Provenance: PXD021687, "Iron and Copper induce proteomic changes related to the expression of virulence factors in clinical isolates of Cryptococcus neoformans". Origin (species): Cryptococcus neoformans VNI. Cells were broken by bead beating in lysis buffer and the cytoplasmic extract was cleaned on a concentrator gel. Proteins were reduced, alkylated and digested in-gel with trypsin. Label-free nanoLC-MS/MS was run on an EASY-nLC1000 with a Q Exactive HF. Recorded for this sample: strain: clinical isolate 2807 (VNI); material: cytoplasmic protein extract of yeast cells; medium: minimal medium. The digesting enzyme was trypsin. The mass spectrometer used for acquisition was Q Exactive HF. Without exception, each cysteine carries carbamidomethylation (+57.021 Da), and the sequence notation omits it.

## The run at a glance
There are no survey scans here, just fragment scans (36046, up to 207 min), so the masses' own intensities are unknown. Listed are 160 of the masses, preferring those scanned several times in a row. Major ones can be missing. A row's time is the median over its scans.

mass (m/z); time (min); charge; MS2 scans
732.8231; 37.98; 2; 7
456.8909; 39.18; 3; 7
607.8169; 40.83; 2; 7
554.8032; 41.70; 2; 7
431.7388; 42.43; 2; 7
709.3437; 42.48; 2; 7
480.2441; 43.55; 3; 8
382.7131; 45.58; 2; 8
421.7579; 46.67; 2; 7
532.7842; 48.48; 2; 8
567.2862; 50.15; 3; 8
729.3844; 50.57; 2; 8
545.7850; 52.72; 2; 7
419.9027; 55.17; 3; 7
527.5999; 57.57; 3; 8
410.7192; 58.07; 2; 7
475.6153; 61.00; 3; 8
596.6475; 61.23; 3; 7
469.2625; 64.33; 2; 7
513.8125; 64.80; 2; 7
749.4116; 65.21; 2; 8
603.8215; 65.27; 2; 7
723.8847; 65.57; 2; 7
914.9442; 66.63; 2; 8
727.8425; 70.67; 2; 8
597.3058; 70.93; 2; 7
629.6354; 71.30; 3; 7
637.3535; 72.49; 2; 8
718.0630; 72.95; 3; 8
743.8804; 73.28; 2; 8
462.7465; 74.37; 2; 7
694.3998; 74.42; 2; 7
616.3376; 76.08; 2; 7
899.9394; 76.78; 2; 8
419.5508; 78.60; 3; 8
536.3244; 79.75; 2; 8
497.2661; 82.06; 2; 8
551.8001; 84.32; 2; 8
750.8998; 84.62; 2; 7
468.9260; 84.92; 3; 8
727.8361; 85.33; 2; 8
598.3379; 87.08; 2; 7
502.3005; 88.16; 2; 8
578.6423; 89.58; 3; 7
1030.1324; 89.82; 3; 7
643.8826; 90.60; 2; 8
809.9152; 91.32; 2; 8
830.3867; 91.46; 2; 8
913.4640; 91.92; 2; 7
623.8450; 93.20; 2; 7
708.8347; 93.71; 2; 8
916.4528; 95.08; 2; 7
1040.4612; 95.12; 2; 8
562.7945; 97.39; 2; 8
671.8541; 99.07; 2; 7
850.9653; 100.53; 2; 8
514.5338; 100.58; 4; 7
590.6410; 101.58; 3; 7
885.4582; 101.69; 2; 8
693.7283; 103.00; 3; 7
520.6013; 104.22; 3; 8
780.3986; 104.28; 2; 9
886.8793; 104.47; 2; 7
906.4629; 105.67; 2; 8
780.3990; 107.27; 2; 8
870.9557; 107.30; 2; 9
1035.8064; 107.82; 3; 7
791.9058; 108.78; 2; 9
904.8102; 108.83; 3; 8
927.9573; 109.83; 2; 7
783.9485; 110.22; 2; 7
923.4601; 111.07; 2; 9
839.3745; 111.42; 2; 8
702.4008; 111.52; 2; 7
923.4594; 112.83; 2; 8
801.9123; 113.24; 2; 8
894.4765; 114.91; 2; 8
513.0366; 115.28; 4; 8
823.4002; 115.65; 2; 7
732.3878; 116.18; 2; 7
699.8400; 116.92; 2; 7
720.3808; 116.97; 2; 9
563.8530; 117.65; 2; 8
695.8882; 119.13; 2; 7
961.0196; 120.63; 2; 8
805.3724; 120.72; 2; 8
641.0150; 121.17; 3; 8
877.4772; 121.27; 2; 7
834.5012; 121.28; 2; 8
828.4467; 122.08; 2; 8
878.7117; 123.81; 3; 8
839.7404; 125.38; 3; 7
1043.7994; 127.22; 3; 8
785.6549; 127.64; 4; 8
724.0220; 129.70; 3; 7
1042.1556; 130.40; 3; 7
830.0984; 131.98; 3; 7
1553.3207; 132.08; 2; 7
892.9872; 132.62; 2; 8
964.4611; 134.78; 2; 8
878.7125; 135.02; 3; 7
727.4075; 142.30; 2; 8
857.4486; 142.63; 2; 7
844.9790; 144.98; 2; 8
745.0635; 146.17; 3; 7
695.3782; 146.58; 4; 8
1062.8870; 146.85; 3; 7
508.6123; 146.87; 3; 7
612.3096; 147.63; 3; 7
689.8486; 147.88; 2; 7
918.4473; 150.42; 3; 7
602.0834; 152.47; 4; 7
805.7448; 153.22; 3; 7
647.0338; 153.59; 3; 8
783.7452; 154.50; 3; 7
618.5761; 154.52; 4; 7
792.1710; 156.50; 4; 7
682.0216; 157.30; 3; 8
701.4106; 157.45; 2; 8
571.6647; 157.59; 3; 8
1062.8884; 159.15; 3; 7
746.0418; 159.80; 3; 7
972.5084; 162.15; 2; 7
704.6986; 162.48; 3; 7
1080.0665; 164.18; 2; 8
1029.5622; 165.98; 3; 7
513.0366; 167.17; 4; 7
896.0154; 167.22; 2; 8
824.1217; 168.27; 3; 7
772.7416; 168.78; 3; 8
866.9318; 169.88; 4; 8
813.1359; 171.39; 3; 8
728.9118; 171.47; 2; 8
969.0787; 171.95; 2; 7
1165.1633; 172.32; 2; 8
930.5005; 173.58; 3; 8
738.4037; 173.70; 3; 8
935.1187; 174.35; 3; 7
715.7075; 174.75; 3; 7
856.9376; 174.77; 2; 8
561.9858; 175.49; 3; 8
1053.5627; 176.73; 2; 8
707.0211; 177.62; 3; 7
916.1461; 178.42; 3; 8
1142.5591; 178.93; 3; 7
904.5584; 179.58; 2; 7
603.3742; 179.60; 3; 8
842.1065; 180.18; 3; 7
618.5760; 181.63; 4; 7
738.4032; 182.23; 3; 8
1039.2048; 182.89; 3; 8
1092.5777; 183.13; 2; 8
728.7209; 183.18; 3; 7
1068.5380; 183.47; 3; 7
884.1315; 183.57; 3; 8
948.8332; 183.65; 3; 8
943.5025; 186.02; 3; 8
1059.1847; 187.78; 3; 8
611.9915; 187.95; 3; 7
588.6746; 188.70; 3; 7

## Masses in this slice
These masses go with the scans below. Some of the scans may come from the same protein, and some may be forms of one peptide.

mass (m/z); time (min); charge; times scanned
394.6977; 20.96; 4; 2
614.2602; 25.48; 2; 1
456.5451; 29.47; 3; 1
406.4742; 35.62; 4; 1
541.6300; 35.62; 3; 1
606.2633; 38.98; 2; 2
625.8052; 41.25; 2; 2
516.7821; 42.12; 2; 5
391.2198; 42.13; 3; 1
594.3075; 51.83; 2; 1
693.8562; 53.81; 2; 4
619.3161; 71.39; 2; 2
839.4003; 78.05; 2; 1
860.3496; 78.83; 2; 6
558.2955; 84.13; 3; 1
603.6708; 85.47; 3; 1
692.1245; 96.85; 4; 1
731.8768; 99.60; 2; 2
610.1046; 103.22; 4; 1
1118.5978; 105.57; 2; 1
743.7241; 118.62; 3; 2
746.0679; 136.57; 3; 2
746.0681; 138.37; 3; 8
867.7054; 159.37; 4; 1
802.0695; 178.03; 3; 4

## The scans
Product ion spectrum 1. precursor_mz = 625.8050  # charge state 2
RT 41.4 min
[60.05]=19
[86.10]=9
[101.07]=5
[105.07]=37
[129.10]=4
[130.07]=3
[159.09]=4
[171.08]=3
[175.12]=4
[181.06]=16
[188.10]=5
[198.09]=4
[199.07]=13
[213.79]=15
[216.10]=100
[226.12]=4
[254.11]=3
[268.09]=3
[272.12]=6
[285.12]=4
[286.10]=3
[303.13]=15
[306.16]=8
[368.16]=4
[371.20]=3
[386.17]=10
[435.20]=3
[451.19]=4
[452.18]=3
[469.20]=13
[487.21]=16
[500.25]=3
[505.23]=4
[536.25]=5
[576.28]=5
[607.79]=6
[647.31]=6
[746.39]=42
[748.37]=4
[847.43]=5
Leading candidate: SQSTTPITEMR
P(correct): 99%
Other candidates: -
From: Eukaryotic translation initiation factor 3 subunit I (TIF34, J9VEG9)
Peak identities:
| m/z | ion |
|---|---|
| 60.05 | a1+ |
| 86.10 | L/I immonium |
| 101.07 | Q immonium |
| 175.12 | y1+ |
| 188.10 | a2+ |
| 198.09 | b2-H2O+ |
| 199.07 | b2-NH3+ |
| 216.10 | b2+ |
| 285.12 | b3-H2O+ |
| 286.10 | b3-NH3+ |
| 303.13 | b3+ |
| 306.16 | y2+ |
| 386.17 | b4-H2O+ |
| 435.20 | y3+ |
| 487.21 | b5-H2O+ |
| 505.23 | b5+ |
| 536.25 | y4+ |
| 746.39 | y6+ |
| 847.43 | y7+ |

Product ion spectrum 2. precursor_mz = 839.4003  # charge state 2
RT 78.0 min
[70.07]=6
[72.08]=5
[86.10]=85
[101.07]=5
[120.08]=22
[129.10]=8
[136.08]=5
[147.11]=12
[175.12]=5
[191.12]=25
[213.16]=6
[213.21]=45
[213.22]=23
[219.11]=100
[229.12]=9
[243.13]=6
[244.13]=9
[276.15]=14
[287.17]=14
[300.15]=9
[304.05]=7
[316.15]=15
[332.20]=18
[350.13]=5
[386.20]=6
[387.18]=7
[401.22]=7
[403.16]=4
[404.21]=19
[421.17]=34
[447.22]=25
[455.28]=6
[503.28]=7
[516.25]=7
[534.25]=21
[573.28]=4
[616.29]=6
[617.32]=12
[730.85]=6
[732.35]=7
Leading candidate: ELKDGCVCVNVAGEK
P(correct): 90%
Other candidates: -
From: Methylenetetrahydrofolate dehydrogenase (NAD ) (CNAG_06645, J9VW74)
Peak identities:
| m/z | ion |
|---|---|
| 72.08 | V immonium |
| 86.10 | L/I immonium |
| 129.10 | y1-H2O+ |
| 147.11 | y1+ |
| 243.13 | b2+ |
| 276.15 | y2+ |
| 316.15 | y3-NH3+ |
| 386.20 | y4-H2O+ |
| 387.18 | y4-NH3+ |
| 404.21 | y4+ |
| 503.28 | y5+ |
| 617.32 | y6+ |

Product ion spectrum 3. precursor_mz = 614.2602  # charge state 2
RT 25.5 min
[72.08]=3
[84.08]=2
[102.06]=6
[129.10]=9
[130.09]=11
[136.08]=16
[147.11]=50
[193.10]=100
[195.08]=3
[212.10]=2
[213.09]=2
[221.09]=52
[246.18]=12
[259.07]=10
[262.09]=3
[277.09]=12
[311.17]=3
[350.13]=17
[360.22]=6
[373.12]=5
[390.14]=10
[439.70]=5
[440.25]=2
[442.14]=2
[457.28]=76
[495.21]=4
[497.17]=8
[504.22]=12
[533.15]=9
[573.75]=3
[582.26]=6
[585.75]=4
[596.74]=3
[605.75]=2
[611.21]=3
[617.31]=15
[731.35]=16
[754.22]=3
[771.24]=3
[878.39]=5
Leading candidate: GYEM[+15.9949]NCPNVK
P(correct): 99%
Other candidates: -
From: alcohol dehydrogenase (CNAG_07745, J9VTL4)
Peak identities:
| m/z | ion |
|---|---|
| 72.08 | V immonium |
| 84.08 | K-NH3 immonium |
| 102.06 | E immonium |
| 129.10 | y1-H2O+ |
| 130.09 | y1-NH3+ |
| 136.08 | Y immonium |
| 147.11 | y1+ |
| 193.10 | a2+ |
| 212.10 | internal-PN |
| 221.09 | b2+ |
| 246.18 | y2+ |
| 259.07 | internal-EM[+15.9949]-H2O |
| 262.09 | internal-M[+15.9949]N |
| 277.09 | internal-EM[+15.9949] |
| 311.17 | internal-PNV |
| 350.13 | b3+ |
| 360.22 | y3+ |
| 439.70 | y7++ |
| 440.25 | y4-NH3+ |
| 457.28 | y4+ |
| 495.21 | y8-H2O++ |
| 497.17 | b4+ |
| 504.22 | y8++ |
| 582.26 | parent-CH4SO++ |
| 585.75 | y9++ |
| 605.75 | parent-NH3++ |
| 611.21 | b5+ |
| 617.31 | y5+ |
| 731.35 | y6+ |
| 754.22 | b6-NH3+ |
| 771.24 | b6+ |
| 878.39 | y7+ |

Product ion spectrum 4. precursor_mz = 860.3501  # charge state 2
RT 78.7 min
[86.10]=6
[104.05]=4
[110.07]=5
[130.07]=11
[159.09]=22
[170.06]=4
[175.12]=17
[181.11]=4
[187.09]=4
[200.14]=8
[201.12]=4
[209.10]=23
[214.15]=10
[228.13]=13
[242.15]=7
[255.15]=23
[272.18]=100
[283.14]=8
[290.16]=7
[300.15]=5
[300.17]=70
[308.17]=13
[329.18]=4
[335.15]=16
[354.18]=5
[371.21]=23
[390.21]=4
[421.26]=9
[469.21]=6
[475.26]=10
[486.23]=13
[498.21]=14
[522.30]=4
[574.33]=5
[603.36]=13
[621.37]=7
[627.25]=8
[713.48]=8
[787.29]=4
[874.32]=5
Leading candidate: WLADSCLSCEYCR
P(correct): 99%
Other candidates: -
From: alcohol dehydrogenase (CNAG_07745, J9VTL4)
Peak identities:
| m/z | ion |
|---|---|
| 86.10 | L/I immonium |
| 159.09 | W immonium |
| 175.12 | y1+ |
| 201.12 | internal-LS |
| 272.18 | a2+ |
| 300.17 | b2+ |
| 335.15 | y2+ |
| 371.21 | b3+ |
| 486.23 | b4+ |
| 498.21 | y3+ |
| 627.25 | y4+ |
| 787.29 | y5+ |
| 874.32 | y6+ |

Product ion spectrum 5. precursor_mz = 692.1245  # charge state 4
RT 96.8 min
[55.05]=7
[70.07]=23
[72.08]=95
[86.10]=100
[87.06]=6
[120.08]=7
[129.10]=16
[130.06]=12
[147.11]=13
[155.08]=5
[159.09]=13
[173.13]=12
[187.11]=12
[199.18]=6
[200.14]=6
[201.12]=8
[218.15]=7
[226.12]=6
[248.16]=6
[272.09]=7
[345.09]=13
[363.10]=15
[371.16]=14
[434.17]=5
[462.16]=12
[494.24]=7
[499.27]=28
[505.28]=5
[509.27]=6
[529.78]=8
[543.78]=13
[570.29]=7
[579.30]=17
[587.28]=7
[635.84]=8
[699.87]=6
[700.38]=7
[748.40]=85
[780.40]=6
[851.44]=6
Leading candidate: VSNTKVGDWVALPGAGGGLGHLAVQYAK
P(correct): 90%
Other candidates: -
From: alcohol dehydrogenase (CNAG_07745, J9VTL4)
Peak identities:
| m/z | ion |
|---|---|
| 70.07 | P immonium |
| 72.08 | V immonium |
| 86.10 | L/I immonium |
| 87.06 | N immonium |
| 129.10 | y1-H2O+ |
| 147.11 | y1+ |
| 155.08 | internal-PG |
| 159.09 | W immonium |
| 187.11 | b2+ |
| 200.14 | y2-H2O+ |
| 201.12 | y2-NH3+ |
| 218.15 | y2+ |
| 226.12 | internal-PGA |
| 494.24 | b9++ |
| 499.27 | y16+++ |
| 509.27 | y4+ |
| 543.78 | b10++ |
| 570.29 | b11-H2O++ |
| 579.30 | b11++ |
| 635.84 | b12++ |
| 699.87 | y15++ |
| 700.38 | y15++ isotope |
| 748.40 | b15++ |

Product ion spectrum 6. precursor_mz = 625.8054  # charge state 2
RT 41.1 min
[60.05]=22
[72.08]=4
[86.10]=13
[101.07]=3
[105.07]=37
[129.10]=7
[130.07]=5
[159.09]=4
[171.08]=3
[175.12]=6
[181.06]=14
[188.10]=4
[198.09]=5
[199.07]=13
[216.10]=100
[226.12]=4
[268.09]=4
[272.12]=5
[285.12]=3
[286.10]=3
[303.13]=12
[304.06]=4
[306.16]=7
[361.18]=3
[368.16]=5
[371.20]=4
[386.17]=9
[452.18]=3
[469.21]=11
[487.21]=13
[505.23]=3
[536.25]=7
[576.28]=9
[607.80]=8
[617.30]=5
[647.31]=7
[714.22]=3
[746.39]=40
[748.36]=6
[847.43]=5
Same precursor as scan 1 and at about the same time. The peaks in common include scan 1's b2+, b3+, b5+, y1+, y2+, y4+, y6+ and y7+.
Leading candidate: SQSTTPITEMR
P(correct): 99%
Other candidates: -
From: Eukaryotic translation initiation factor 3 subunit I (TIF34, J9VEG9)
Peak identities:
| m/z | ion |
|---|---|
| 60.05 | a1+ |
| 86.10 | L/I immonium |
| 101.07 | Q immonium |
| 175.12 | y1+ |
| 188.10 | a2+ |
| 198.09 | b2-H2O+ |
| 199.07 | b2-NH3+ |
| 216.10 | b2+ |
| 285.12 | b3-H2O+ |
| 286.10 | b3-NH3+ |
| 303.13 | b3+ |
| 306.16 | y2+ |
| 386.17 | b4-H2O+ |
| 487.21 | b5-H2O+ |
| 505.23 | b5+ |
| 536.25 | y4+ |
| 746.39 | y6+ |
| 847.43 | y7+ |

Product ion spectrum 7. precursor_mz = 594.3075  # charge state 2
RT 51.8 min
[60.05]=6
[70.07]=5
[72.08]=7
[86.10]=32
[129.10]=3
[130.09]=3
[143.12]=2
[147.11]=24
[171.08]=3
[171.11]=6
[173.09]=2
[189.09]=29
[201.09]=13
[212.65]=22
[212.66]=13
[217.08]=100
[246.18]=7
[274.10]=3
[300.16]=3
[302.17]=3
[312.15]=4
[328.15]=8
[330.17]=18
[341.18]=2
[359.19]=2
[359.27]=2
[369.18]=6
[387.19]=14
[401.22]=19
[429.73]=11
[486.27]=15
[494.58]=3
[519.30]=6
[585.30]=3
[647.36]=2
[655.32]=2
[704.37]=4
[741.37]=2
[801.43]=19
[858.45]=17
Leading candidate: SELGPGQCLVK
P(correct): 99%
Other candidates: -
From: alcohol dehydrogenase (CNAG_07745, J9VTL4)
Peak identities:
| m/z | ion |
|---|---|
| 60.05 | a1+ |
| 70.07 | P immonium |
| 72.08 | V immonium |
| 86.10 | L/I immonium |
| 129.10 | y1-H2O+ |
| 130.09 | y1-NH3+ |
| 143.12 | internal-LG-CO |
| 147.11 | y1+ |
| 171.11 | internal-LG |
| 189.09 | a2+ |
| 217.08 | b2+ |
| 246.18 | y2+ |
| 300.16 | internal-ELG |
| 302.17 | a3+ |
| 312.15 | b3-H2O+ |
| 330.17 | b3+ |
| 359.19 | a4+ |
| 359.27 | y3+ |
| 369.18 | b4-H2O+ |
| 387.19 | b4+ |
| 401.22 | y7++ |
| 429.73 | y8++ |
| 486.27 | y9++ |
| 519.30 | y4+ |
| 585.30 | parent-H2O++ |
| 647.36 | y5+ |
| 655.32 | internal-PGQCLV |
| 704.37 | y6+ |
| 801.43 | y7+ |
| 858.45 | y8+ |

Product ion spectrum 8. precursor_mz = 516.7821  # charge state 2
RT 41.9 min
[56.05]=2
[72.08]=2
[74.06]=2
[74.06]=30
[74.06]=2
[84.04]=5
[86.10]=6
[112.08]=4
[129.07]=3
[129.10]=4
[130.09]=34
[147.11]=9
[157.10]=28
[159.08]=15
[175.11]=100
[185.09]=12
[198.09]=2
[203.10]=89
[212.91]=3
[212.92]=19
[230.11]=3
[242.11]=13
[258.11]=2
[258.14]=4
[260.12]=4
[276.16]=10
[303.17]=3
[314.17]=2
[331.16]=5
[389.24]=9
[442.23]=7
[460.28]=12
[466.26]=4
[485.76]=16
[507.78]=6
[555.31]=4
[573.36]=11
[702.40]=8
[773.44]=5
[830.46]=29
Leading candidate: TTGAELAIEK
P(correct): 99%
Other candidates: -
From: alcohol dehydrogenase (CNAG_07745, J9VTL4)
Peak identities:
| m/z | ion |
|---|---|
| 74.06 | a1+ |
| 84.04 | E-H2O immonium |
| 86.10 | L/I immonium |
| 129.07 | internal-GA |
| 129.10 | y1-H2O+ |
| 130.09 | y1-NH3+ |
| 147.11 | y1+ |
| 159.08 | internal-TG |
| 175.11 | a2+ |
| 185.09 | b2-H2O+ |
| 203.10 | b2+ |
| 230.11 | internal-TGA |
| 242.11 | b3-H2O+ |
| 258.11 | internal-GAE |
| 258.14 | y2-H2O+ |
| 260.12 | b3+ |
| 276.16 | y2+ |
| 303.17 | a4+ |
| 314.17 | internal-AEL |
| 331.16 | b4+ |
| 389.24 | y3+ |
| 460.28 | y4+ |
| 466.26 | y9++ |
| 507.78 | parent-H2O++ |
| 573.36 | y5+ |
| 702.40 | y6+ |
| 773.44 | y7+ |
| 830.46 | y8+ |

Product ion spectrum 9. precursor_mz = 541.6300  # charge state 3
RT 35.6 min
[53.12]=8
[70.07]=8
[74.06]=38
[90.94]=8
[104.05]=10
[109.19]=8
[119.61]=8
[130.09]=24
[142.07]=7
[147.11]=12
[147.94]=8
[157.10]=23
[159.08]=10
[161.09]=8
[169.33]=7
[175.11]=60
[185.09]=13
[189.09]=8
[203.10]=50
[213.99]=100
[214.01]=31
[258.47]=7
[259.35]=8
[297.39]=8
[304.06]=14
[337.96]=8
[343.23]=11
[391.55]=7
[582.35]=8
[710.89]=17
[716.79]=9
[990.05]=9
Leading candidate: TTGAELAIEKEHPVK
P(correct): 90%
Other candidates: -
From: alcohol dehydrogenase (CNAG_07745, J9VTL4)
Peak identities:
| m/z | ion |
|---|---|
| 70.07 | P immonium |
| 74.06 | y1++ |
| 130.09 | y1-NH3+ |
| 147.11 | y1+ |
| 159.08 | internal-TG |
| 175.11 | a2+ |
| 185.09 | b2-H2O+ |
| 203.10 | b2+ |
| 343.23 | y3+ |
| 582.35 | y10++ |
| 710.89 | y13++ |

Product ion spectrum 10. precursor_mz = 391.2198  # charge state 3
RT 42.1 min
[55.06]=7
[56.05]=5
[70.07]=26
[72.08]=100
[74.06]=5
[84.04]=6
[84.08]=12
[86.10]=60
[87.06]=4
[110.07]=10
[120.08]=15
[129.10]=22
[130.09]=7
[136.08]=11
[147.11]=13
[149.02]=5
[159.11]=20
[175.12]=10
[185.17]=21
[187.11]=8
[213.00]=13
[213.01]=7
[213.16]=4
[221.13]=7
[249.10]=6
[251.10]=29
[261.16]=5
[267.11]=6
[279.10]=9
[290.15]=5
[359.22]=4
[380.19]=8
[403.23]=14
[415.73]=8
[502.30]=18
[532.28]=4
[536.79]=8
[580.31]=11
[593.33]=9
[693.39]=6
Leading candidate: VLEHIGVYNK
P(correct): 99%
Other candidates: -
From: Methylenetetrahydrofolate dehydrogenase (NAD ) (CNAG_06645, J9VW74)
Peak identities:
| m/z | ion |
|---|---|
| 72.08 | V immonium |
| 74.06 | y1++ |
| 84.04 | E-H2O immonium |
| 84.08 | K-NH3 immonium |
| 86.10 | L/I immonium |
| 87.06 | N immonium |
| 110.07 | H immonium |
| 129.10 | y1-H2O+ |
| 130.09 | y1-NH3+ |
| 136.08 | Y immonium |
| 147.11 | y1+ |
| 185.17 | a2+ |
| 213.16 | b2+ |
| 249.10 | internal-EH-H2O |
| 261.16 | y2+ |
| 267.11 | internal-EH |
| 380.19 | internal-LEH |
| 415.73 | y7++ |
| 536.79 | y9++ |
| 580.31 | y5+ |
| 693.39 | y6+ |

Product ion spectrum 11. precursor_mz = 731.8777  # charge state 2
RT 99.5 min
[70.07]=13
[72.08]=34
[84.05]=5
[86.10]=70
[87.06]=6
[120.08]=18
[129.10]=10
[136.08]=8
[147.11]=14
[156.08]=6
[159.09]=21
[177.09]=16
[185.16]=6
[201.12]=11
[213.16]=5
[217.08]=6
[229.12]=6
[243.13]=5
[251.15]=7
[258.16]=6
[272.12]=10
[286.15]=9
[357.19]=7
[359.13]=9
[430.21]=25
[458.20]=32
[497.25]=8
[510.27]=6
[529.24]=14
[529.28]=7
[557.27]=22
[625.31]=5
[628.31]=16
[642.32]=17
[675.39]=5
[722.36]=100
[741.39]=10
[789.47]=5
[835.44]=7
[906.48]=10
Leading candidate: VGDWVALPGAGGGLGH
P(correct): 99%
Other candidates: -
From: alcohol dehydrogenase (CNAG_07745, J9VTL4)
Peak identities:
| m/z | ion |
|---|---|
| 70.07 | P immonium |
| 72.08 | V immonium |
| 86.10 | L/I immonium |
| 129.10 | a2+ |
| 156.08 | y1+ |
| 159.09 | W immonium |
| 258.16 | internal-WV-CO |
| 272.12 | b3+ |
| 286.15 | internal-WV |
| 357.19 | internal-WVA |
| 359.13 | internal-GDW |
| 430.21 | a4+ |
| 458.20 | b4+ |
| 497.25 | y6+ |
| 529.28 | a5+ |
| 557.27 | b5+ |
| 625.31 | y8+ |
| 628.31 | b6+ |
| 722.36 | y9+ |
| 741.39 | b7+ |
| 835.44 | y10+ |
| 906.48 | y11+ |

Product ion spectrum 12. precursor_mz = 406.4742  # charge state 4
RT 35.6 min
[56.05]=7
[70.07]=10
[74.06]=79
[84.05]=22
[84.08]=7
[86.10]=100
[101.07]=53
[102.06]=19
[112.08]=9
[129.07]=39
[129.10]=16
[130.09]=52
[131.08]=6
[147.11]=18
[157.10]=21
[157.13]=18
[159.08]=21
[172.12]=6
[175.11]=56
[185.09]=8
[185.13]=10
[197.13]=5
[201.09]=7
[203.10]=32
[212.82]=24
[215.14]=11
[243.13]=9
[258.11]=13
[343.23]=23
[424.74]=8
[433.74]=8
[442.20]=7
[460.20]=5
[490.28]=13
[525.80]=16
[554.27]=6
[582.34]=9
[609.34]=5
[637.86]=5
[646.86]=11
The same neutral mass as scan 9, in a different charge state and at about the same time. The peaks in common include that scan's b2+, y1+, y1++, y3+ and y10++.
Leading candidate: TTGAELAIEKEHPVK
P(correct): 99%
Other candidates: -
From: alcohol dehydrogenase (CNAG_07745, J9VTL4)
Peak identities:
| m/z | ion |
|---|---|
| 70.07 | P immonium |
| 74.06 | y1++ |
| 84.05 | E-H2O immonium |
| 84.08 | K-NH3 immonium |
| 86.10 | L/I immonium |
| 101.07 | internal-GA-CO |
| 102.06 | E immonium |
| 129.07 | internal-GA |
| 129.10 | y1-H2O+ |
| 130.09 | y1-NH3+ |
| 131.08 | internal-TG-CO |
| 147.11 | y1+ |
| 157.13 | internal-LA-CO |
| 159.08 | internal-TG |
| 172.12 | y3++ |
| 175.11 | a2+ |
| 185.09 | b2-H2O+ |
| 185.13 | internal-LA |
| 197.13 | internal-PV |
| 201.09 | internal-AE |
| 203.10 | b2+ |
| 215.14 | internal-EL-CO |
| 243.13 | internal-EL |
| 258.11 | internal-GAE |
| 343.23 | y3+ |
| 424.74 | y7-H2O++ |
| 433.74 | y7++ |
| 442.20 | b5-H2O+ |
| 460.20 | b5+ |
| 490.28 | y8++ |
| 525.80 | y9++ |
| 582.34 | y10++ |
| 609.34 | y5+ |
| 637.86 | y11-H2O++ |
| 646.86 | y11++ |

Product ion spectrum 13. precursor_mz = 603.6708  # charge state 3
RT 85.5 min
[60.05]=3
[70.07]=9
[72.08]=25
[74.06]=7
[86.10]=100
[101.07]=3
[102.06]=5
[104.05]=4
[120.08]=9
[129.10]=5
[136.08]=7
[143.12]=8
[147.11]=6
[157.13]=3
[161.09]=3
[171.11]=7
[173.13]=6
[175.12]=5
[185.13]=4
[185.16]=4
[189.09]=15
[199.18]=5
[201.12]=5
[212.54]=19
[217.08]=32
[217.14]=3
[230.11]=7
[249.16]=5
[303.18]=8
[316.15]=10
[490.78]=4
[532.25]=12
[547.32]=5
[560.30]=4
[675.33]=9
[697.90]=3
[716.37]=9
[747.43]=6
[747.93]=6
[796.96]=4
Leading candidate: SEVVGRPLAALLANDGAR
P(correct): 90%
Other candidates: -
From: Methylenetetrahydrofolate dehydrogenase (NAD ) (CNAG_06645, J9VW74)
Peak identities:
| m/z | ion |
|---|---|
| 60.05 | a1+ |
| 70.07 | P immonium |
| 72.08 | V immonium |
| 86.10 | L/I immonium |
| 102.06 | E immonium |
| 157.13 | internal-LA-CO |
| 175.12 | y1+ |
| 185.13 | internal-LA |
| 189.09 | a2+ |
| 217.08 | b2+ |
| 303.18 | y3+ |
| 316.15 | b3+ |
| 490.78 | b10++ |
| 532.25 | y5+ |
| 547.32 | b11++ |
| 697.90 | y14++ |
| 716.37 | y7+ |
| 747.43 | y15++ |
| 747.93 | y15++ isotope |
| 796.96 | y16++ |

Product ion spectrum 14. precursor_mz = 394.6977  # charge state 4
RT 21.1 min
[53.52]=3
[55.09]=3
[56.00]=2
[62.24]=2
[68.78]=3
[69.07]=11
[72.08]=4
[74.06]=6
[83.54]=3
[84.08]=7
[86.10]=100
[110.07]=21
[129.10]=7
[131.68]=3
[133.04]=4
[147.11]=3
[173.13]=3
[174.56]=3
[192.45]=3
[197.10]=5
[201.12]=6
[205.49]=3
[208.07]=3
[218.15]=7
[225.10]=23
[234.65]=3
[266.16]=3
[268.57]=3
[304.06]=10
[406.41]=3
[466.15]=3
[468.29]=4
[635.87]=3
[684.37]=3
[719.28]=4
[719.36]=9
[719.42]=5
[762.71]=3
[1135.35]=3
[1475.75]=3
Leading candidate: ISHTGVCHTDLHAK
P(correct): 90%
Other candidates: -
From: alcohol dehydrogenase (CNAG_07745, J9VTL4)
Peak identities:
| m/z | ion |
|---|---|
| 72.08 | V immonium |
| 74.06 | y1++ |
| 84.08 | K-NH3 immonium |
| 86.10 | L/I immonium |
| 110.07 | H immonium |
| 129.10 | y1-H2O+ |
| 133.04 | C(cam) immonium |
| 147.11 | y1+ |
| 173.13 | a2+ |
| 197.10 | internal-SH-CO |
| 201.12 | b2+ |
| 218.15 | y2+ |
| 225.10 | internal-SH |
| 234.65 | y4++ |
| 468.29 | y4+ |
| 684.37 | y6+ |

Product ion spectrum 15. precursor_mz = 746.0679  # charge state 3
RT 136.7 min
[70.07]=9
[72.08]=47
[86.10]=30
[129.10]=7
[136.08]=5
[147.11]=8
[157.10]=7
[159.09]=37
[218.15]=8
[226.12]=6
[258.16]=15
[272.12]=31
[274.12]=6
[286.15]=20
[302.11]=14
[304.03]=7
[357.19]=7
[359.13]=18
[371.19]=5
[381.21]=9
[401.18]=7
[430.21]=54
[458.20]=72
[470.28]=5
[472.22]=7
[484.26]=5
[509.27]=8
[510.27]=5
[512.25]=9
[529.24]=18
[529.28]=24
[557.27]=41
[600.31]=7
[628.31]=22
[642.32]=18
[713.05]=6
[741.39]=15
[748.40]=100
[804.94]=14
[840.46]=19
Relative to scan 5, the neutral mass is about 529.29 Da lighter. Recurring here: that scan's y1+, y2+ and y4+.
Leading candidate: VGDWVALPGAGGGLGHLAVQYAK
P(correct): 90%
Other candidates: -
From: alcohol dehydrogenase (CNAG_07745, J9VTL4)
Peak identities:
| m/z | ion |
|---|---|
| 70.07 | P immonium |
| 72.08 | V immonium |
| 86.10 | L/I immonium |
| 129.10 | a2+ |
| 136.08 | Y immonium |
| 147.11 | y1+ |
| 157.10 | b2+ |
| 159.09 | W immonium |
| 218.15 | y2+ |
| 226.12 | internal-PGA |
| 258.16 | internal-WV-CO |
| 272.12 | b3+ |
| 274.12 | internal-DW-CO |
| 286.15 | internal-WV |
| 302.11 | internal-DW |
| 357.19 | internal-WVA |
| 359.13 | internal-GDW |
| 381.21 | y3+ |
| 401.18 | internal-DWV |
| 430.21 | a4+ |
| 458.20 | b4+ |
| 470.28 | internal-WVAL |
| 472.22 | internal-DWVA |
| 509.27 | y4+ |
| 529.28 | a5+ |
| 557.27 | b5+ |
| 600.31 | a6+ |
| 628.31 | b6+ |
| 741.39 | b7+ |
| 748.40 | y16++ |
| 804.94 | y17++ |
| 840.46 | y18++ |

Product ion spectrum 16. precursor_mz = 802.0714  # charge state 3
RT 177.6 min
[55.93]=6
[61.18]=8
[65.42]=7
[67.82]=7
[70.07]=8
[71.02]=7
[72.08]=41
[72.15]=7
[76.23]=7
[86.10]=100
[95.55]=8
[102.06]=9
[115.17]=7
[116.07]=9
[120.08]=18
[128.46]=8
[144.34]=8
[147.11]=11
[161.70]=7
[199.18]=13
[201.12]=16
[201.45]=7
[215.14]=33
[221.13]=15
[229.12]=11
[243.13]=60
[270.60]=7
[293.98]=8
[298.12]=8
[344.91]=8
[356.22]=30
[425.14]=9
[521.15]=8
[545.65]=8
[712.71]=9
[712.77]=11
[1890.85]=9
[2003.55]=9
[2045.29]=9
Leading candidate: not identified

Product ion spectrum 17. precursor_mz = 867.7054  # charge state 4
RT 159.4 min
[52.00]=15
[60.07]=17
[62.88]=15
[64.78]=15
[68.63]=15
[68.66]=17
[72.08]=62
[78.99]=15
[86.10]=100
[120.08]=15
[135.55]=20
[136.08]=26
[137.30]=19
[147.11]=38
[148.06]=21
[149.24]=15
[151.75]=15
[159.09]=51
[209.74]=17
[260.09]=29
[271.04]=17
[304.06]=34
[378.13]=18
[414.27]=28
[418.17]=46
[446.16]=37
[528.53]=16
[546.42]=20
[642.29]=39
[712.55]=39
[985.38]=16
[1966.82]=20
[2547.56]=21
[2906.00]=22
Leading candidate: SGDWPVPPSHPLIGGHEGVGIIVAIGDHTAASPVK
P(correct): 60%
Other candidates: -
From: alcohol dehydrogenase (CNAG_07745, J9VTL4), if the peptide is right
Peak identities:
| m/z | ion |
|---|---|
| 72.08 | V immonium |
| 86.10 | L/I immonium |
| 147.11 | y1+ |
| 159.09 | W immonium |
| 260.09 | b3+ |
| 418.17 | a4+ |
| 446.16 | b4+ |
| 642.29 | b6+ |

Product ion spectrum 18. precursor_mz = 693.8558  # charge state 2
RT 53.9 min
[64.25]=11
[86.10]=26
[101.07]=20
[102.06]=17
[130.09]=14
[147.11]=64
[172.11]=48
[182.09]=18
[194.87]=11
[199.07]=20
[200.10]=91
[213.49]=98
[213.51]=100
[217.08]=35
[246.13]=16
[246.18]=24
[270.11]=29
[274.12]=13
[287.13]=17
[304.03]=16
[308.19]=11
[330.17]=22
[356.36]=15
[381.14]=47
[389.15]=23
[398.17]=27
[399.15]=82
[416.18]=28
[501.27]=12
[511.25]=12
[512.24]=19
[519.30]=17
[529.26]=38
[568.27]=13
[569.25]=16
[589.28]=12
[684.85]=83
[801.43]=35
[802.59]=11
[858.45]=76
Relative to scan 7, this peptide measures about 199.10 Da heavier. Shared peaks include scan 7's y1+, y2+, y4+, y7+ and y8+. Moved by the same mass: that scan's b2+ to 416.18 (b4+ here), b3+ to 529.26 (b5+ here).
Leading candidate: QASELGPGQCLVK
P(correct): 99%
Other candidates: -
From: alcohol dehydrogenase (CNAG_07745, J9VTL4)
Peak identities:
| m/z | ion |
|---|---|
| 86.10 | L/I immonium |
| 101.07 | a1+ |
| 102.06 | E immonium |
| 130.09 | y1-NH3+ |
| 147.11 | y1+ |
| 172.11 | a2+ |
| 182.09 | b2-H2O+ |
| 199.07 | internal-SE-H2O |
| 200.10 | b2+ |
| 217.08 | internal-SE |
| 246.13 | internal-CL-CO |
| 246.18 | y2+ |
| 270.11 | b3-NH3+ |
| 274.12 | internal-CL |
| 287.13 | b3+ |
| 330.17 | internal-SEL |
| 398.17 | b4-H2O+ |
| 399.15 | b4-NH3+ |
| 416.18 | b4+ |
| 501.27 | a5+ |
| 511.25 | b5-H2O+ |
| 512.24 | b5-NH3+ |
| 519.30 | y4+ |
| 529.26 | b5+ |
| 568.27 | b6-H2O+ |
| 569.25 | b6-NH3+ |
| 684.85 | parent-H2O++ |
| 801.43 | y7+ |
| 858.45 | y8+ |

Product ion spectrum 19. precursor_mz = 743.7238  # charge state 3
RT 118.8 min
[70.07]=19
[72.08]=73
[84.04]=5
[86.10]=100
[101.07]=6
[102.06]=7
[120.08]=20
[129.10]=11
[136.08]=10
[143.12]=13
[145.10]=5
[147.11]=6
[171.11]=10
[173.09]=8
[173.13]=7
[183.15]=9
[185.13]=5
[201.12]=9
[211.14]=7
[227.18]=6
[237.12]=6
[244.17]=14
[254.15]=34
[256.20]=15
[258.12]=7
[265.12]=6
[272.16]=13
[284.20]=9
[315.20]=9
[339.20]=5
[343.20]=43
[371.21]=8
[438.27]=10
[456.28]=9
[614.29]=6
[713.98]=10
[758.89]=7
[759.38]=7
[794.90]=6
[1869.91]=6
Leading candidate: ATVAIWAPLSDYIITGHESGK
P(correct): 90%
Other candidates: -
From: Eukaryotic translation initiation factor 3 subunit I (TIF34, J9VEG9)
Peak identities:
| m/z | ion |
|---|---|
| 70.07 | P immonium |
| 72.08 | V immonium |
| 84.04 | E-H2O immonium |
| 86.10 | L/I immonium |
| 102.06 | E immonium |
| 129.10 | y1-H2O+ |
| 136.08 | Y immonium |
| 143.12 | internal-VA-CO |
| 145.10 | a2+ |
| 147.11 | y1+ |
| 171.11 | internal-VA |
| 173.09 | b2+ |
| 173.13 | internal-TV-CO |
| 183.15 | internal-PL-CO |
| 185.13 | internal-AI |
| 201.12 | internal-TV |
| 211.14 | internal-PL |
| 227.18 | internal-II |
| 244.17 | a3+ |
| 254.15 | b3-H2O+ |
| 258.12 | internal-WA |
| 272.16 | b3+ |
| 284.20 | internal-VAI |
| 315.20 | a4+ |
| 343.20 | b4+ |
| 371.21 | internal-AIW |
| 438.27 | b5-H2O+ |
| 456.28 | b5+ |
| 614.29 | y6+ |
| 758.89 | y14++ |

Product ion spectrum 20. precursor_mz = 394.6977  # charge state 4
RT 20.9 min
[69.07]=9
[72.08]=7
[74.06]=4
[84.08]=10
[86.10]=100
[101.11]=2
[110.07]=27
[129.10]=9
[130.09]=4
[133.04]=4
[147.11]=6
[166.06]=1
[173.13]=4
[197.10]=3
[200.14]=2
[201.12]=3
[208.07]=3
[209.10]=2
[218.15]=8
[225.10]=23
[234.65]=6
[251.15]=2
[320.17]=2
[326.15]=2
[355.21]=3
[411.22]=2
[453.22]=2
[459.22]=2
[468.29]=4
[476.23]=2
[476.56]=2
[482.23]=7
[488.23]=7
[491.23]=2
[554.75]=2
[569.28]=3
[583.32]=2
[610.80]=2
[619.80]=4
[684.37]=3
The same precursor as scan 14 and at about the same time. Shared peaks include that scan's b2+, y1+, y1++, y2+, y4+, y4++ and y6+.
Leading candidate: ISHTGVCHTDLHAK
P(correct): 99%
Other candidates: -
From: alcohol dehydrogenase (CNAG_07745, J9VTL4)
Peak identities:
| m/z | ion |
|---|---|
| 72.08 | V immonium |
| 74.06 | y1++ |
| 84.08 | K-NH3 immonium |
| 86.10 | L/I immonium |
| 101.11 | K immonium |
| 110.07 | H immonium |
| 129.10 | y1-H2O+ |
| 130.09 | y1-NH3+ |
| 133.04 | C(cam) immonium |
| 147.11 | y1+ |
| 173.13 | a2+ |
| 197.10 | internal-SH-CO |
| 200.14 | y2-H2O+ |
| 201.12 | b2+ |
| 209.10 | internal-HA |
| 218.15 | y2+ |
| 225.10 | internal-SH |
| 234.65 | y4++ |
| 251.15 | internal-LH |
| 320.17 | b3-H2O+ |
| 326.15 | internal-SHT |
| 355.21 | y3+ |
| 411.22 | y7++ |
| 459.22 | y12+++ |
| 468.29 | y4+ |
| 482.23 | y8-H2O++ |
| 488.23 | y13+++ |
| 491.23 | y8++ |
| 554.75 | b10++ |
| 569.28 | y10++ |
| 583.32 | y5+ |
| 610.80 | y11-H2O++ |
| 619.80 | y11++ |
| 684.37 | y6+ |

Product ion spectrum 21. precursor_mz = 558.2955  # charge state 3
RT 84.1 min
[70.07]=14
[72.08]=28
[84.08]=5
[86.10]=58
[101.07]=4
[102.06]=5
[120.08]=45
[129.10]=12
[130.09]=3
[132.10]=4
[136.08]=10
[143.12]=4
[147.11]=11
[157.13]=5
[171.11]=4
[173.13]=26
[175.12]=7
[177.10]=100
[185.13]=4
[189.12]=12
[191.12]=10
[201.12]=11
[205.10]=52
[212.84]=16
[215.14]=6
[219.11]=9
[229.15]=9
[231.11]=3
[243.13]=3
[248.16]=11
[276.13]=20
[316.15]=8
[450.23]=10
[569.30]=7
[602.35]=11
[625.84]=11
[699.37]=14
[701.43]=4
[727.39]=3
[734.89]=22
Leading candidate: GFAFLTYRDPASVTK
P(correct): 99%
Other candidates: -
From: RNA-binding protein Musashi (CNAG_06474, J9VZ23)
Peak identities:
| m/z | ion |
|---|---|
| 70.07 | P immonium |
| 72.08 | V immonium |
| 84.08 | K-NH3 immonium |
| 86.10 | L/I immonium |
| 120.08 | F immonium |
| 129.10 | y1-H2O+ |
| 130.09 | y1-NH3+ |
| 136.08 | Y immonium |
| 147.11 | y1+ |
| 173.13 | internal-VT-CO |
| 177.10 | a2+ |
| 191.12 | internal-FA-CO |
| 201.12 | internal-VT |
| 205.10 | b2+ |
| 215.14 | internal-LT |
| 219.11 | internal-FA |
| 248.16 | y2+ |
| 276.13 | b3+ |
| 569.30 | y10++ |
| 602.35 | y6+ |
| 625.84 | y11++ |
| 699.37 | y12++ |
| 734.89 | y13++ |

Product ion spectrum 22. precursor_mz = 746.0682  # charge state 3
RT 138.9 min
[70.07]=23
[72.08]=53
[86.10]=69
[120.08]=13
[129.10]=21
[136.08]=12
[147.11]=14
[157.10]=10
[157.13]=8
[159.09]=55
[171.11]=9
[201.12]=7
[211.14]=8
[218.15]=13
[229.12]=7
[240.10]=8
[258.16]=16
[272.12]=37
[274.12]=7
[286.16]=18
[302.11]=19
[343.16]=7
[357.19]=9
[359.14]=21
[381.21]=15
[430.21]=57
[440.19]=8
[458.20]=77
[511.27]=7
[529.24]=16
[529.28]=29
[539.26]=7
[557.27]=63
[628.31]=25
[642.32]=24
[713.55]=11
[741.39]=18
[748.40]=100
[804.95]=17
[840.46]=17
The same precursor as scan 15, but 2 min later. The peaks in common include scan 15's b6+, b7+, y1+, y2+, y3+, y16++, y17++ and y18++.
Leading candidate: VGDWVALPGAGGGLGHLAVQYAK
P(correct): 90%
Other candidates: -
From: alcohol dehydrogenase (CNAG_07745, J9VTL4)
Peak identities:
| m/z | ion |
|---|---|
| 70.07 | P immonium |
| 72.08 | V immonium |
| 86.10 | L/I immonium |
| 129.10 | a2+ |
| 136.08 | Y immonium |
| 147.11 | y1+ |
| 157.10 | b2+ |
| 159.09 | W immonium |
| 171.11 | internal-VA |
| 201.12 | y2-NH3+ |
| 211.14 | internal-LP |
| 218.15 | y2+ |
| 258.16 | internal-WV-CO |
| 272.12 | b3+ |
| 274.12 | internal-DW-CO |
| 286.16 | internal-WV |
| 302.11 | internal-DW |
| 357.19 | internal-WVA |
| 359.14 | internal-GDW |
| 381.21 | y3+ |
| 430.21 | a4+ |
| 440.19 | b4-H2O+ |
| 458.20 | b4+ |
| 529.28 | a5+ |
| 539.26 | b5-H2O+ |
| 557.27 | b5+ |
| 628.31 | b6+ |
| 741.39 | b7+ |
| 748.40 | y16++ |
| 804.95 | y17++ |
| 840.46 | y18++ |

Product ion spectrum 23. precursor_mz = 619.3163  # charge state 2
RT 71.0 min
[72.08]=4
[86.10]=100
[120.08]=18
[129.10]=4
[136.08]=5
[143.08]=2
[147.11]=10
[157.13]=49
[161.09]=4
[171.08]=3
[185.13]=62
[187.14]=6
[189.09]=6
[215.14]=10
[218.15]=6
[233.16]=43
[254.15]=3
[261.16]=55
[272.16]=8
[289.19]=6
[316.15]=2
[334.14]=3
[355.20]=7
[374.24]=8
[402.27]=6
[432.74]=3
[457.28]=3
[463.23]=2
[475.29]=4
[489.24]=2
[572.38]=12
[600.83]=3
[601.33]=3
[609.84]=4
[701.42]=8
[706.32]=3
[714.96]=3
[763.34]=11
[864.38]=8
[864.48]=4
Leading candidate: FLLTGGADNAMK
P(correct): 99%
Other candidates: -
From: Eukaryotic translation initiation factor 3 subunit I (TIF34, J9VEG9)
Peak identities:
| m/z | ion |
|---|---|
| 86.10 | L/I immonium |
| 120.08 | F immonium |
| 129.10 | y1-H2O+ |
| 147.11 | y1+ |
| 187.14 | internal-LT-CO |
| 215.14 | internal-LT |
| 233.16 | a2+ |
| 261.16 | b2+ |
| 316.15 | y6-H2O++ |
| 374.24 | b3+ |
| 457.28 | b4-H2O+ |
| 463.23 | y4+ |
| 475.29 | b4+ |
| 489.24 | y10++ |
| 706.32 | y7+ |
| 763.34 | y8+ |
| 864.38 | y9+ |
Further peaks fit a co-eluting peptide: IASTYEGILAAK, 2+, precursor 618.85. Ions: b2+ 185.13, y2+ 218.15, b3+ 272.16, y3+ 289.19, y4+ 402.27, y6+ 572.38, y7+ 701.42, y8+ 864.48

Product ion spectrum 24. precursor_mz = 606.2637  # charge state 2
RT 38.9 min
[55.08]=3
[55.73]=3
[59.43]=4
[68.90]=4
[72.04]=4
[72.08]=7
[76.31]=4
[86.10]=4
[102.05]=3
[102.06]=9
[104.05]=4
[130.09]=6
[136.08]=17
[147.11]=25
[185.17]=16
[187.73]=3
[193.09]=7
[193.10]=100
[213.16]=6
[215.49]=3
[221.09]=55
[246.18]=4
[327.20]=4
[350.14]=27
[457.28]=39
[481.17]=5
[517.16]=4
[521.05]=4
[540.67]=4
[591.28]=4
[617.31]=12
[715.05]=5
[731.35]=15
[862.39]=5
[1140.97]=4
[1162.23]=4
Relative to scan 3, the neutral mass is about 15.99 Da lighter. Shared peaks include that scan's b2+, b3+, y1+, y2+, y4+, y5+ and y6+. Moved by the same mass: scan 3's b4+ to 481.17, y7+ to 862.39.
Leading candidate: GYEMNCPNVK
P(correct): 99%
Other candidates: -
From: alcohol dehydrogenase (CNAG_07745, J9VTL4)
Peak identities:
| m/z | ion |
|---|---|
| 72.08 | V immonium |
| 102.06 | E immonium |
| 104.05 | M immonium |
| 130.09 | y1-NH3+ |
| 136.08 | Y immonium |
| 147.11 | y1+ |
| 193.10 | a2+ |
| 221.09 | b2+ |
| 246.18 | y2+ |
| 350.14 | b3+ |
| 457.28 | y4+ |
| 481.17 | b4+ |
| 617.31 | y5+ |
| 731.35 | y6+ |
| 862.39 | y7+ |

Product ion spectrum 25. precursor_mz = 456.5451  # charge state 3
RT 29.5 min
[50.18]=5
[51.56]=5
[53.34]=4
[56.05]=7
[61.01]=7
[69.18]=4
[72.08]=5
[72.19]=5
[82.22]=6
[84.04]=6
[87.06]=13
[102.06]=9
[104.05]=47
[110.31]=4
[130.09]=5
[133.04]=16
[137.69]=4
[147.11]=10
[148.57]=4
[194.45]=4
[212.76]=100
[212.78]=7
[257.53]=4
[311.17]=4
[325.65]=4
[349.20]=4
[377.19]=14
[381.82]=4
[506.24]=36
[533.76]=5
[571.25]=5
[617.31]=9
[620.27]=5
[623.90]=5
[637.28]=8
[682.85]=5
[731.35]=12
Relative to scan 24, the neutral mass is about 156.10 Da heavier. Shared peaks include that scan's y1+, y5+ and y6+. Shifted by that mass: that scan's b2+ to 377.19 (b3+ here), b3+ to 506.24 (b4+ here), b4+ to 637.28 (b5+ here).
Leading candidate: RGYEMNCPNVK
P(correct): 99%
Other candidates: -
From: alcohol dehydrogenase (CNAG_07745, J9VTL4)
Peak identities:
| m/z | ion |
|---|---|
| 72.08 | V immonium |
| 84.04 | E-H2O immonium |
| 87.06 | N immonium |
| 102.06 | E immonium |
| 104.05 | M immonium |
| 130.09 | y1-NH3+ |
| 133.04 | C(cam) immonium |
| 147.11 | y1+ |
| 311.17 | internal-PNV |
| 349.20 | a3+ |
| 377.19 | b3+ |
| 506.24 | b4+ |
| 617.31 | y5+ |
| 637.28 | b5+ |
| 731.35 | y6+ |

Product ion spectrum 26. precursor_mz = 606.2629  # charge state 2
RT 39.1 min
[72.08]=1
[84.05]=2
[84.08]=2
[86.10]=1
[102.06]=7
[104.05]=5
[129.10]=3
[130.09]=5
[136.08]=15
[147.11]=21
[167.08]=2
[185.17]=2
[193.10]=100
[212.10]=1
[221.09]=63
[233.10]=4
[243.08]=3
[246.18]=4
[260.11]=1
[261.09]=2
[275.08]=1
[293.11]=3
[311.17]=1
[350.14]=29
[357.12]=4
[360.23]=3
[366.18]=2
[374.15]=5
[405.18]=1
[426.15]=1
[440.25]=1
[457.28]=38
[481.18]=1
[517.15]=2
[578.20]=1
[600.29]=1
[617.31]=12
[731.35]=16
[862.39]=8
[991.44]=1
The same precursor as scan 24 and at about the same time. The peaks in common include that scan's b3+, b4+, y1+, y2+, y4+, y5+, y6+ and y7+.
Leading candidate: GYEMNCPNVK
P(correct): 99%
Other candidates: -
From: alcohol dehydrogenase (CNAG_07745, J9VTL4)
Peak identities:
| m/z | ion |
|---|---|
| 72.08 | V immonium |
| 84.05 | E-H2O immonium |
| 84.08 | K-NH3 immonium |
| 102.06 | E immonium |
| 104.05 | M immonium |
| 129.10 | y1-H2O+ |
| 130.09 | y1-NH3+ |
| 136.08 | Y immonium |
| 147.11 | y1+ |
| 193.10 | a2+ |
| 212.10 | internal-PN |
| 221.09 | b2+ |
| 233.10 | internal-EM-CO |
| 243.08 | internal-EM-H2O |
| 246.18 | y2+ |
| 261.09 | internal-EM |
| 275.08 | internal-NC |
| 293.11 | internal-YE |
| 311.17 | internal-PNV |
| 350.14 | b3+ |
| 360.23 | y3+ |
| 366.18 | y6++ |
| 440.25 | y4-NH3+ |
| 457.28 | y4+ |
| 481.18 | b4+ |
| 578.20 | b5-NH3+ |
| 600.29 | y5-NH3+ |
| 617.31 | y5+ |
| 731.35 | y6+ |
| 862.39 | y7+ |
| 991.44 | y8+ |

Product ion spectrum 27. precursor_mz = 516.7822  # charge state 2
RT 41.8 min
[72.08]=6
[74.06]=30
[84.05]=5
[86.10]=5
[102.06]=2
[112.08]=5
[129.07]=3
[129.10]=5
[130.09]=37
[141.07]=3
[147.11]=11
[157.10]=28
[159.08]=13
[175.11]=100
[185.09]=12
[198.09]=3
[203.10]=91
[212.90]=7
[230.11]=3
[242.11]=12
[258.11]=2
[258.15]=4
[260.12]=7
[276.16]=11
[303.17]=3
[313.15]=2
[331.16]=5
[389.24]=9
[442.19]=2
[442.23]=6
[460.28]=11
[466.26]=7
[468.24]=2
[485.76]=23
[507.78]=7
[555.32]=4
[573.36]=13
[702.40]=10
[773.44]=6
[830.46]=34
Same precursor as scan 8 and at about the same time. Recurring here: scan 8's y2+, y3+, y4+, y5+, y6+, y7+, y8+ and y9++.
Leading candidate: TTGAELAIEK
P(correct): 99%
Other candidates: -
From: alcohol dehydrogenase (CNAG_07745, J9VTL4)
Peak identities:
| m/z | ion |
|---|---|
| 74.06 | a1+ |
| 84.05 | E-H2O immonium |
| 86.10 | L/I immonium |
| 102.06 | E immonium |
| 129.07 | internal-GA |
| 129.10 | y1-H2O+ |
| 130.09 | y1-NH3+ |
| 141.07 | internal-TG-H2O |
| 147.11 | y1+ |
| 159.08 | internal-TG |
| 175.11 | a2+ |
| 185.09 | b2-H2O+ |
| 203.10 | b2+ |
| 230.11 | internal-TGA |
| 242.11 | b3-H2O+ |
| 258.11 | internal-GAE |
| 258.15 | y2-H2O+ |
| 260.12 | b3+ |
| 276.16 | y2+ |
| 303.17 | a4+ |
| 313.15 | b4-H2O+ |
| 331.16 | b4+ |
| 389.24 | y3+ |
| 442.19 | b5-H2O+ |
| 460.28 | y4+ |
| 466.26 | y9++ |
| 507.78 | parent-H2O++ |
| 573.36 | y5+ |
| 702.40 | y6+ |
| 773.44 | y7+ |
| 830.46 | y8+ |

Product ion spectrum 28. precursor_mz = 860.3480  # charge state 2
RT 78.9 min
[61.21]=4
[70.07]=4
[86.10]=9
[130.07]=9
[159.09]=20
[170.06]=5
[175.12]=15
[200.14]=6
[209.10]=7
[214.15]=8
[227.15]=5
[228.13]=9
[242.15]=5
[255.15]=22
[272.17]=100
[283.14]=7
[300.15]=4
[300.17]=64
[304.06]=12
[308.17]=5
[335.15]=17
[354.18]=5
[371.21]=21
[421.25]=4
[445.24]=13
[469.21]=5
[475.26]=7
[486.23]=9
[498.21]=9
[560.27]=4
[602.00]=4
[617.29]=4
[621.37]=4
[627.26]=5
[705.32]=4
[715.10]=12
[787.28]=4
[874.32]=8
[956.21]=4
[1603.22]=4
The same precursor as scan 4 and at about the same time. The peaks in common include scan 4's b3+, b4+, y1+, y2+, y3+, y4+, y5+ and y6+.
Leading candidate: WLADSCLSCEYCR
P(correct): 99%
Other candidates: -
From: alcohol dehydrogenase (CNAG_07745, J9VTL4)
Peak identities:
| m/z | ion |
|---|---|
| 86.10 | L/I immonium |
| 159.09 | W immonium |
| 175.12 | y1+ |
| 272.17 | a2+ |
| 300.17 | b2+ |
| 335.15 | y2+ |
| 371.21 | b3+ |
| 486.23 | b4+ |
| 498.21 | y3+ |
| 627.26 | y4+ |
| 787.28 | y5+ |
| 874.32 | y6+ |

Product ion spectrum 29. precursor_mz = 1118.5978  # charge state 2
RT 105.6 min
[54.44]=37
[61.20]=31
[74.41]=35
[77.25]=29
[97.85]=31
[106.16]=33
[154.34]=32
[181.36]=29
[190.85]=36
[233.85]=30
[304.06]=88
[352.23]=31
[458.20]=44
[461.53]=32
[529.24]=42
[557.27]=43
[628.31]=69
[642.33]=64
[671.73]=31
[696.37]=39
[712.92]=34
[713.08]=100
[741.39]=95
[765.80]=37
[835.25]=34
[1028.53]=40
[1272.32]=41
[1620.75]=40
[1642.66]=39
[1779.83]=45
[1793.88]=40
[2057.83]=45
Same neutral mass as scan 15, at another charge, but 31 min earlier. The peaks in common include scan 15's b4+, b5+, b6+ and b7+.
Leading candidate: VGDWVALPGAGGGLGHLAVQYAK
P(correct): 60%
Other candidates: -
From: alcohol dehydrogenase (CNAG_07745, J9VTL4), if the peptide is right
Peak identities:
| m/z | ion |
|---|---|
| 458.20 | b4+ |
| 557.27 | b5+ |
| 628.31 | b6+ |
| 741.39 | b7+ |

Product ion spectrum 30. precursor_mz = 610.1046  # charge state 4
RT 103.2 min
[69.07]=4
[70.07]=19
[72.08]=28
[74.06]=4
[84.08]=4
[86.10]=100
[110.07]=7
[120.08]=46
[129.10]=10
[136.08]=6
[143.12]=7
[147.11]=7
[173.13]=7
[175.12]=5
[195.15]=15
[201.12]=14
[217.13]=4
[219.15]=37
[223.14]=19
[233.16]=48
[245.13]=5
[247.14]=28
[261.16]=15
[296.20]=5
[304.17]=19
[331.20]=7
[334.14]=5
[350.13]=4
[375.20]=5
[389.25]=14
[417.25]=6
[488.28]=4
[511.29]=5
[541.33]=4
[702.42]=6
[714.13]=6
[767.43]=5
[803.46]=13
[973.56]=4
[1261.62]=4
Leading candidate: FINPLTLRPIPASHLPEPLPSK
P(correct): 90%
Other candidates: -
From: Methylenetetrahydrofolate dehydrogenase (NAD ) (CNAG_06645, J9VW74)
Peak identities:
| m/z | ion |
|---|---|
| 70.07 | P immonium |
| 74.06 | y1++ |
| 84.08 | K-NH3 immonium |
| 86.10 | L/I immonium |
| 110.07 | H immonium |
| 120.08 | F immonium |
| 129.10 | y1-H2O+ |
| 147.11 | y1+ |
| 233.16 | a2+ |
| 261.16 | b2+ |
| 331.20 | y3+ |
| 375.20 | b3+ |
| 541.33 | y5+ |
| 767.43 | y7+ |

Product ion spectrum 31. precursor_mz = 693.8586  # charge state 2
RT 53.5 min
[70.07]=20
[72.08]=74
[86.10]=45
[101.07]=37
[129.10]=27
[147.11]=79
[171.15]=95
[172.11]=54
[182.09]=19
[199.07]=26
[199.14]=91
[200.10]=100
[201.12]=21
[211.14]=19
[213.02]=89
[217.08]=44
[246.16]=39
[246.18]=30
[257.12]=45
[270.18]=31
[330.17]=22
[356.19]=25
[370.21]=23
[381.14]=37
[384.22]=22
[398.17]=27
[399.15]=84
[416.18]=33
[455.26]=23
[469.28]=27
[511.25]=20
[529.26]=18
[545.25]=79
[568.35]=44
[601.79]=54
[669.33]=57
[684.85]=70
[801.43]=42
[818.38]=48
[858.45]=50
Same precursor as scan 18 and at about the same time. Shared peaks include that scan's b2+, b4+, b5+, y1+, y2+, y7+ and y8+.
Leading candidate: QASELGPGQCLVK
P(correct): 99%
Other candidates: -
From: alcohol dehydrogenase (CNAG_07745, J9VTL4)
Peak identities:
| m/z | ion |
|---|---|
| 70.07 | P immonium |
| 72.08 | V immonium |
| 86.10 | L/I immonium |
| 101.07 | a1+ |
| 129.10 | y1-H2O+ |
| 147.11 | y1+ |
| 172.11 | a2+ |
| 182.09 | b2-H2O+ |
| 199.07 | internal-SE-H2O |
| 200.10 | b2+ |
| 217.08 | internal-SE |
| 246.18 | y2+ |
| 330.17 | internal-SEL |
| 398.17 | b4-H2O+ |
| 399.15 | b4-NH3+ |
| 416.18 | b4+ |
| 511.25 | b5-H2O+ |
| 529.26 | b5+ |
| 684.85 | parent-H2O++ |
| 801.43 | y7+ |
| 858.45 | y8+ |

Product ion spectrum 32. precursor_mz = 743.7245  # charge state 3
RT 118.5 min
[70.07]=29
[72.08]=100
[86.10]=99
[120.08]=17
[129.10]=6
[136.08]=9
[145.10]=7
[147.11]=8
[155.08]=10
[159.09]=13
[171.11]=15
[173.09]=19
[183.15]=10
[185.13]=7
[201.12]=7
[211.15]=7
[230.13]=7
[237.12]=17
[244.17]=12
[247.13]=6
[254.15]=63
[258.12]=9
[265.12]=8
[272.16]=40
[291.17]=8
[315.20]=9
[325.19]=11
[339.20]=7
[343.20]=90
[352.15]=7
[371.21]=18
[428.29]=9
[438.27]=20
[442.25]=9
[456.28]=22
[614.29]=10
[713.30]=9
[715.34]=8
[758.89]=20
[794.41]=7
The same precursor as scan 19 and at about the same time. The peaks in common include that scan's b2+, b3+, b4+, b5+, y1+, y6+ and y14++.
Leading candidate: ATVAIWAPLSDYIITGHESGK
P(correct): 99%
Other candidates: -
From: Eukaryotic translation initiation factor 3 subunit I (TIF34, J9VEG9)
Peak identities:
| m/z | ion |
|---|---|
| 70.07 | P immonium |
| 72.08 | V immonium |
| 86.10 | L/I immonium |
| 129.10 | y1-H2O+ |
| 136.08 | Y immonium |
| 145.10 | a2+ |
| 147.11 | y1+ |
| 155.08 | b2-H2O+ |
| 159.09 | W immonium |
| 171.11 | internal-VA |
| 173.09 | b2+ |
| 183.15 | internal-PL-CO |
| 185.13 | internal-AI |
| 201.12 | internal-TV |
| 211.15 | internal-PL |
| 230.13 | internal-WA-CO |
| 244.17 | a3+ |
| 254.15 | b3-H2O+ |
| 258.12 | internal-WA |
| 272.16 | b3+ |
| 291.17 | y3+ |
| 315.20 | a4+ |
| 325.19 | b4-H2O+ |
| 343.20 | b4+ |
| 371.21 | internal-AIW |
| 428.29 | a5+ |
| 438.27 | b5-H2O+ |
| 442.25 | internal-AIWA |
| 456.28 | b5+ |
| 614.29 | y6+ |
| 715.34 | y7+ |
| 758.89 | y14++ |
| 794.41 | y15++ |

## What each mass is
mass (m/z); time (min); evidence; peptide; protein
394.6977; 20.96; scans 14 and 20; ISHTGVCHTDLHAK; alcohol dehydrogenase (J9VTL4)
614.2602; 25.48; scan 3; GYEM[+15.9949]NCPNVK; alcohol dehydrogenase (J9VTL4)
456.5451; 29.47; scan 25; RGYEMNCPNVK; alcohol dehydrogenase (J9VTL4)
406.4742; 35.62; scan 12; TTGAELAIEKEHPVK; alcohol dehydrogenase (J9VTL4)
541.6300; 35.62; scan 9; TTGAELAIEKEHPVK; alcohol dehydrogenase (J9VTL4)
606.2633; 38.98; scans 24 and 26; GYEMNCPNVK; alcohol dehydrogenase (J9VTL4)
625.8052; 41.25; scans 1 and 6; SQSTTPITEMR; TIF34
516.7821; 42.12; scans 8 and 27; TTGAELAIEK; alcohol dehydrogenase (J9VTL4)
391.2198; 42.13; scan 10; VLEHIGVYNK; Methylenetetrahydrofolate dehydrogenase (NAD ) (J9VW74)
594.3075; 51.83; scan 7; SELGPGQCLVK; alcohol dehydrogenase (J9VTL4)
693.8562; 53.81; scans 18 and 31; QASELGPGQCLVK; alcohol dehydrogenase (J9VTL4)
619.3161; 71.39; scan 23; FLLTGGADNAMK; TIF34
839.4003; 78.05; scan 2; ELKDGCVCVNVAGEK; Methylenetetrahydrofolate dehydrogenase (NAD ) (J9VW74)
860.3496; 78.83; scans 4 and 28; WLADSCLSCEYCR; alcohol dehydrogenase (J9VTL4)
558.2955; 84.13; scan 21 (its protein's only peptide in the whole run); GFAFLTYRDPASVTK; RNA-binding protein Musashi (J9VZ23) (rests on one peptide)
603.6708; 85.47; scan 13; SEVVGRPLAALLANDGAR; Methylenetetrahydrofolate dehydrogenase (NAD ) (J9VW74)
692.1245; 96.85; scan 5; VSNTKVGDWVALPGAGGGLGHLAVQYAK; alcohol dehydrogenase (J9VTL4)
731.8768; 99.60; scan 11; VGDWVALPGAGGGLGH; alcohol dehydrogenase (J9VTL4)
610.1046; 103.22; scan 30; FINPLTLRPIPASHLPEPLPSK; Methylenetetrahydrofolate dehydrogenase (NAD ) (J9VW74)
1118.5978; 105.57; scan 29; VGDWVALPGAGGGLGHLAVQYAK (uncertain); alcohol dehydrogenase (J9VTL4), if the peptide is right
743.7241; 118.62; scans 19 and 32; ATVAIWAPLSDYIITGHESGK; TIF34
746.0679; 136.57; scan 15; VGDWVALPGAGGGLGHLAVQYAK; alcohol dehydrogenase (J9VTL4)
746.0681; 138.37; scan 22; VGDWVALPGAGGGLGHLAVQYAK; alcohol dehydrogenase (J9VTL4)
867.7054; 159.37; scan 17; SGDWPVPPSHPLIGGHEGVGIIVAIGDHTAASPVK (uncertain); alcohol dehydrogenase (J9VTL4), if the peptide is right
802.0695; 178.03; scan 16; unknown; -

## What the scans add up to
- Scans 1, 6, 19, 23 and 32: 3 peptides of Eukaryotic translation initiation factor 3 subunit I (TIF34, J9VEG9). These scans cover residues 72-83, 140-150 and 156-176 of its 341 residues.
- Scans 2, 10, 13 and 30: 4 peptides of Methylenetetrahydrofolate dehydrogenase (NAD ) (CNAG_06645, J9VW74). These scans cover residues 144-165, 195-204, 223-240 and 306-320 of its 366 residues.
- Scans 3, 4, 5, 7, 8, 9, 11, 12, 14, 15, 18, 20, 22, 24, 25, 26, 27, 28 and 31: 11 peptides of alcohol dehydrogenase (CNAG_07745, J9VTL4). These scans cover residues 81-122, 166-189 and 238-265 of its 422 residues. Scans 17 and 29 may belong here too.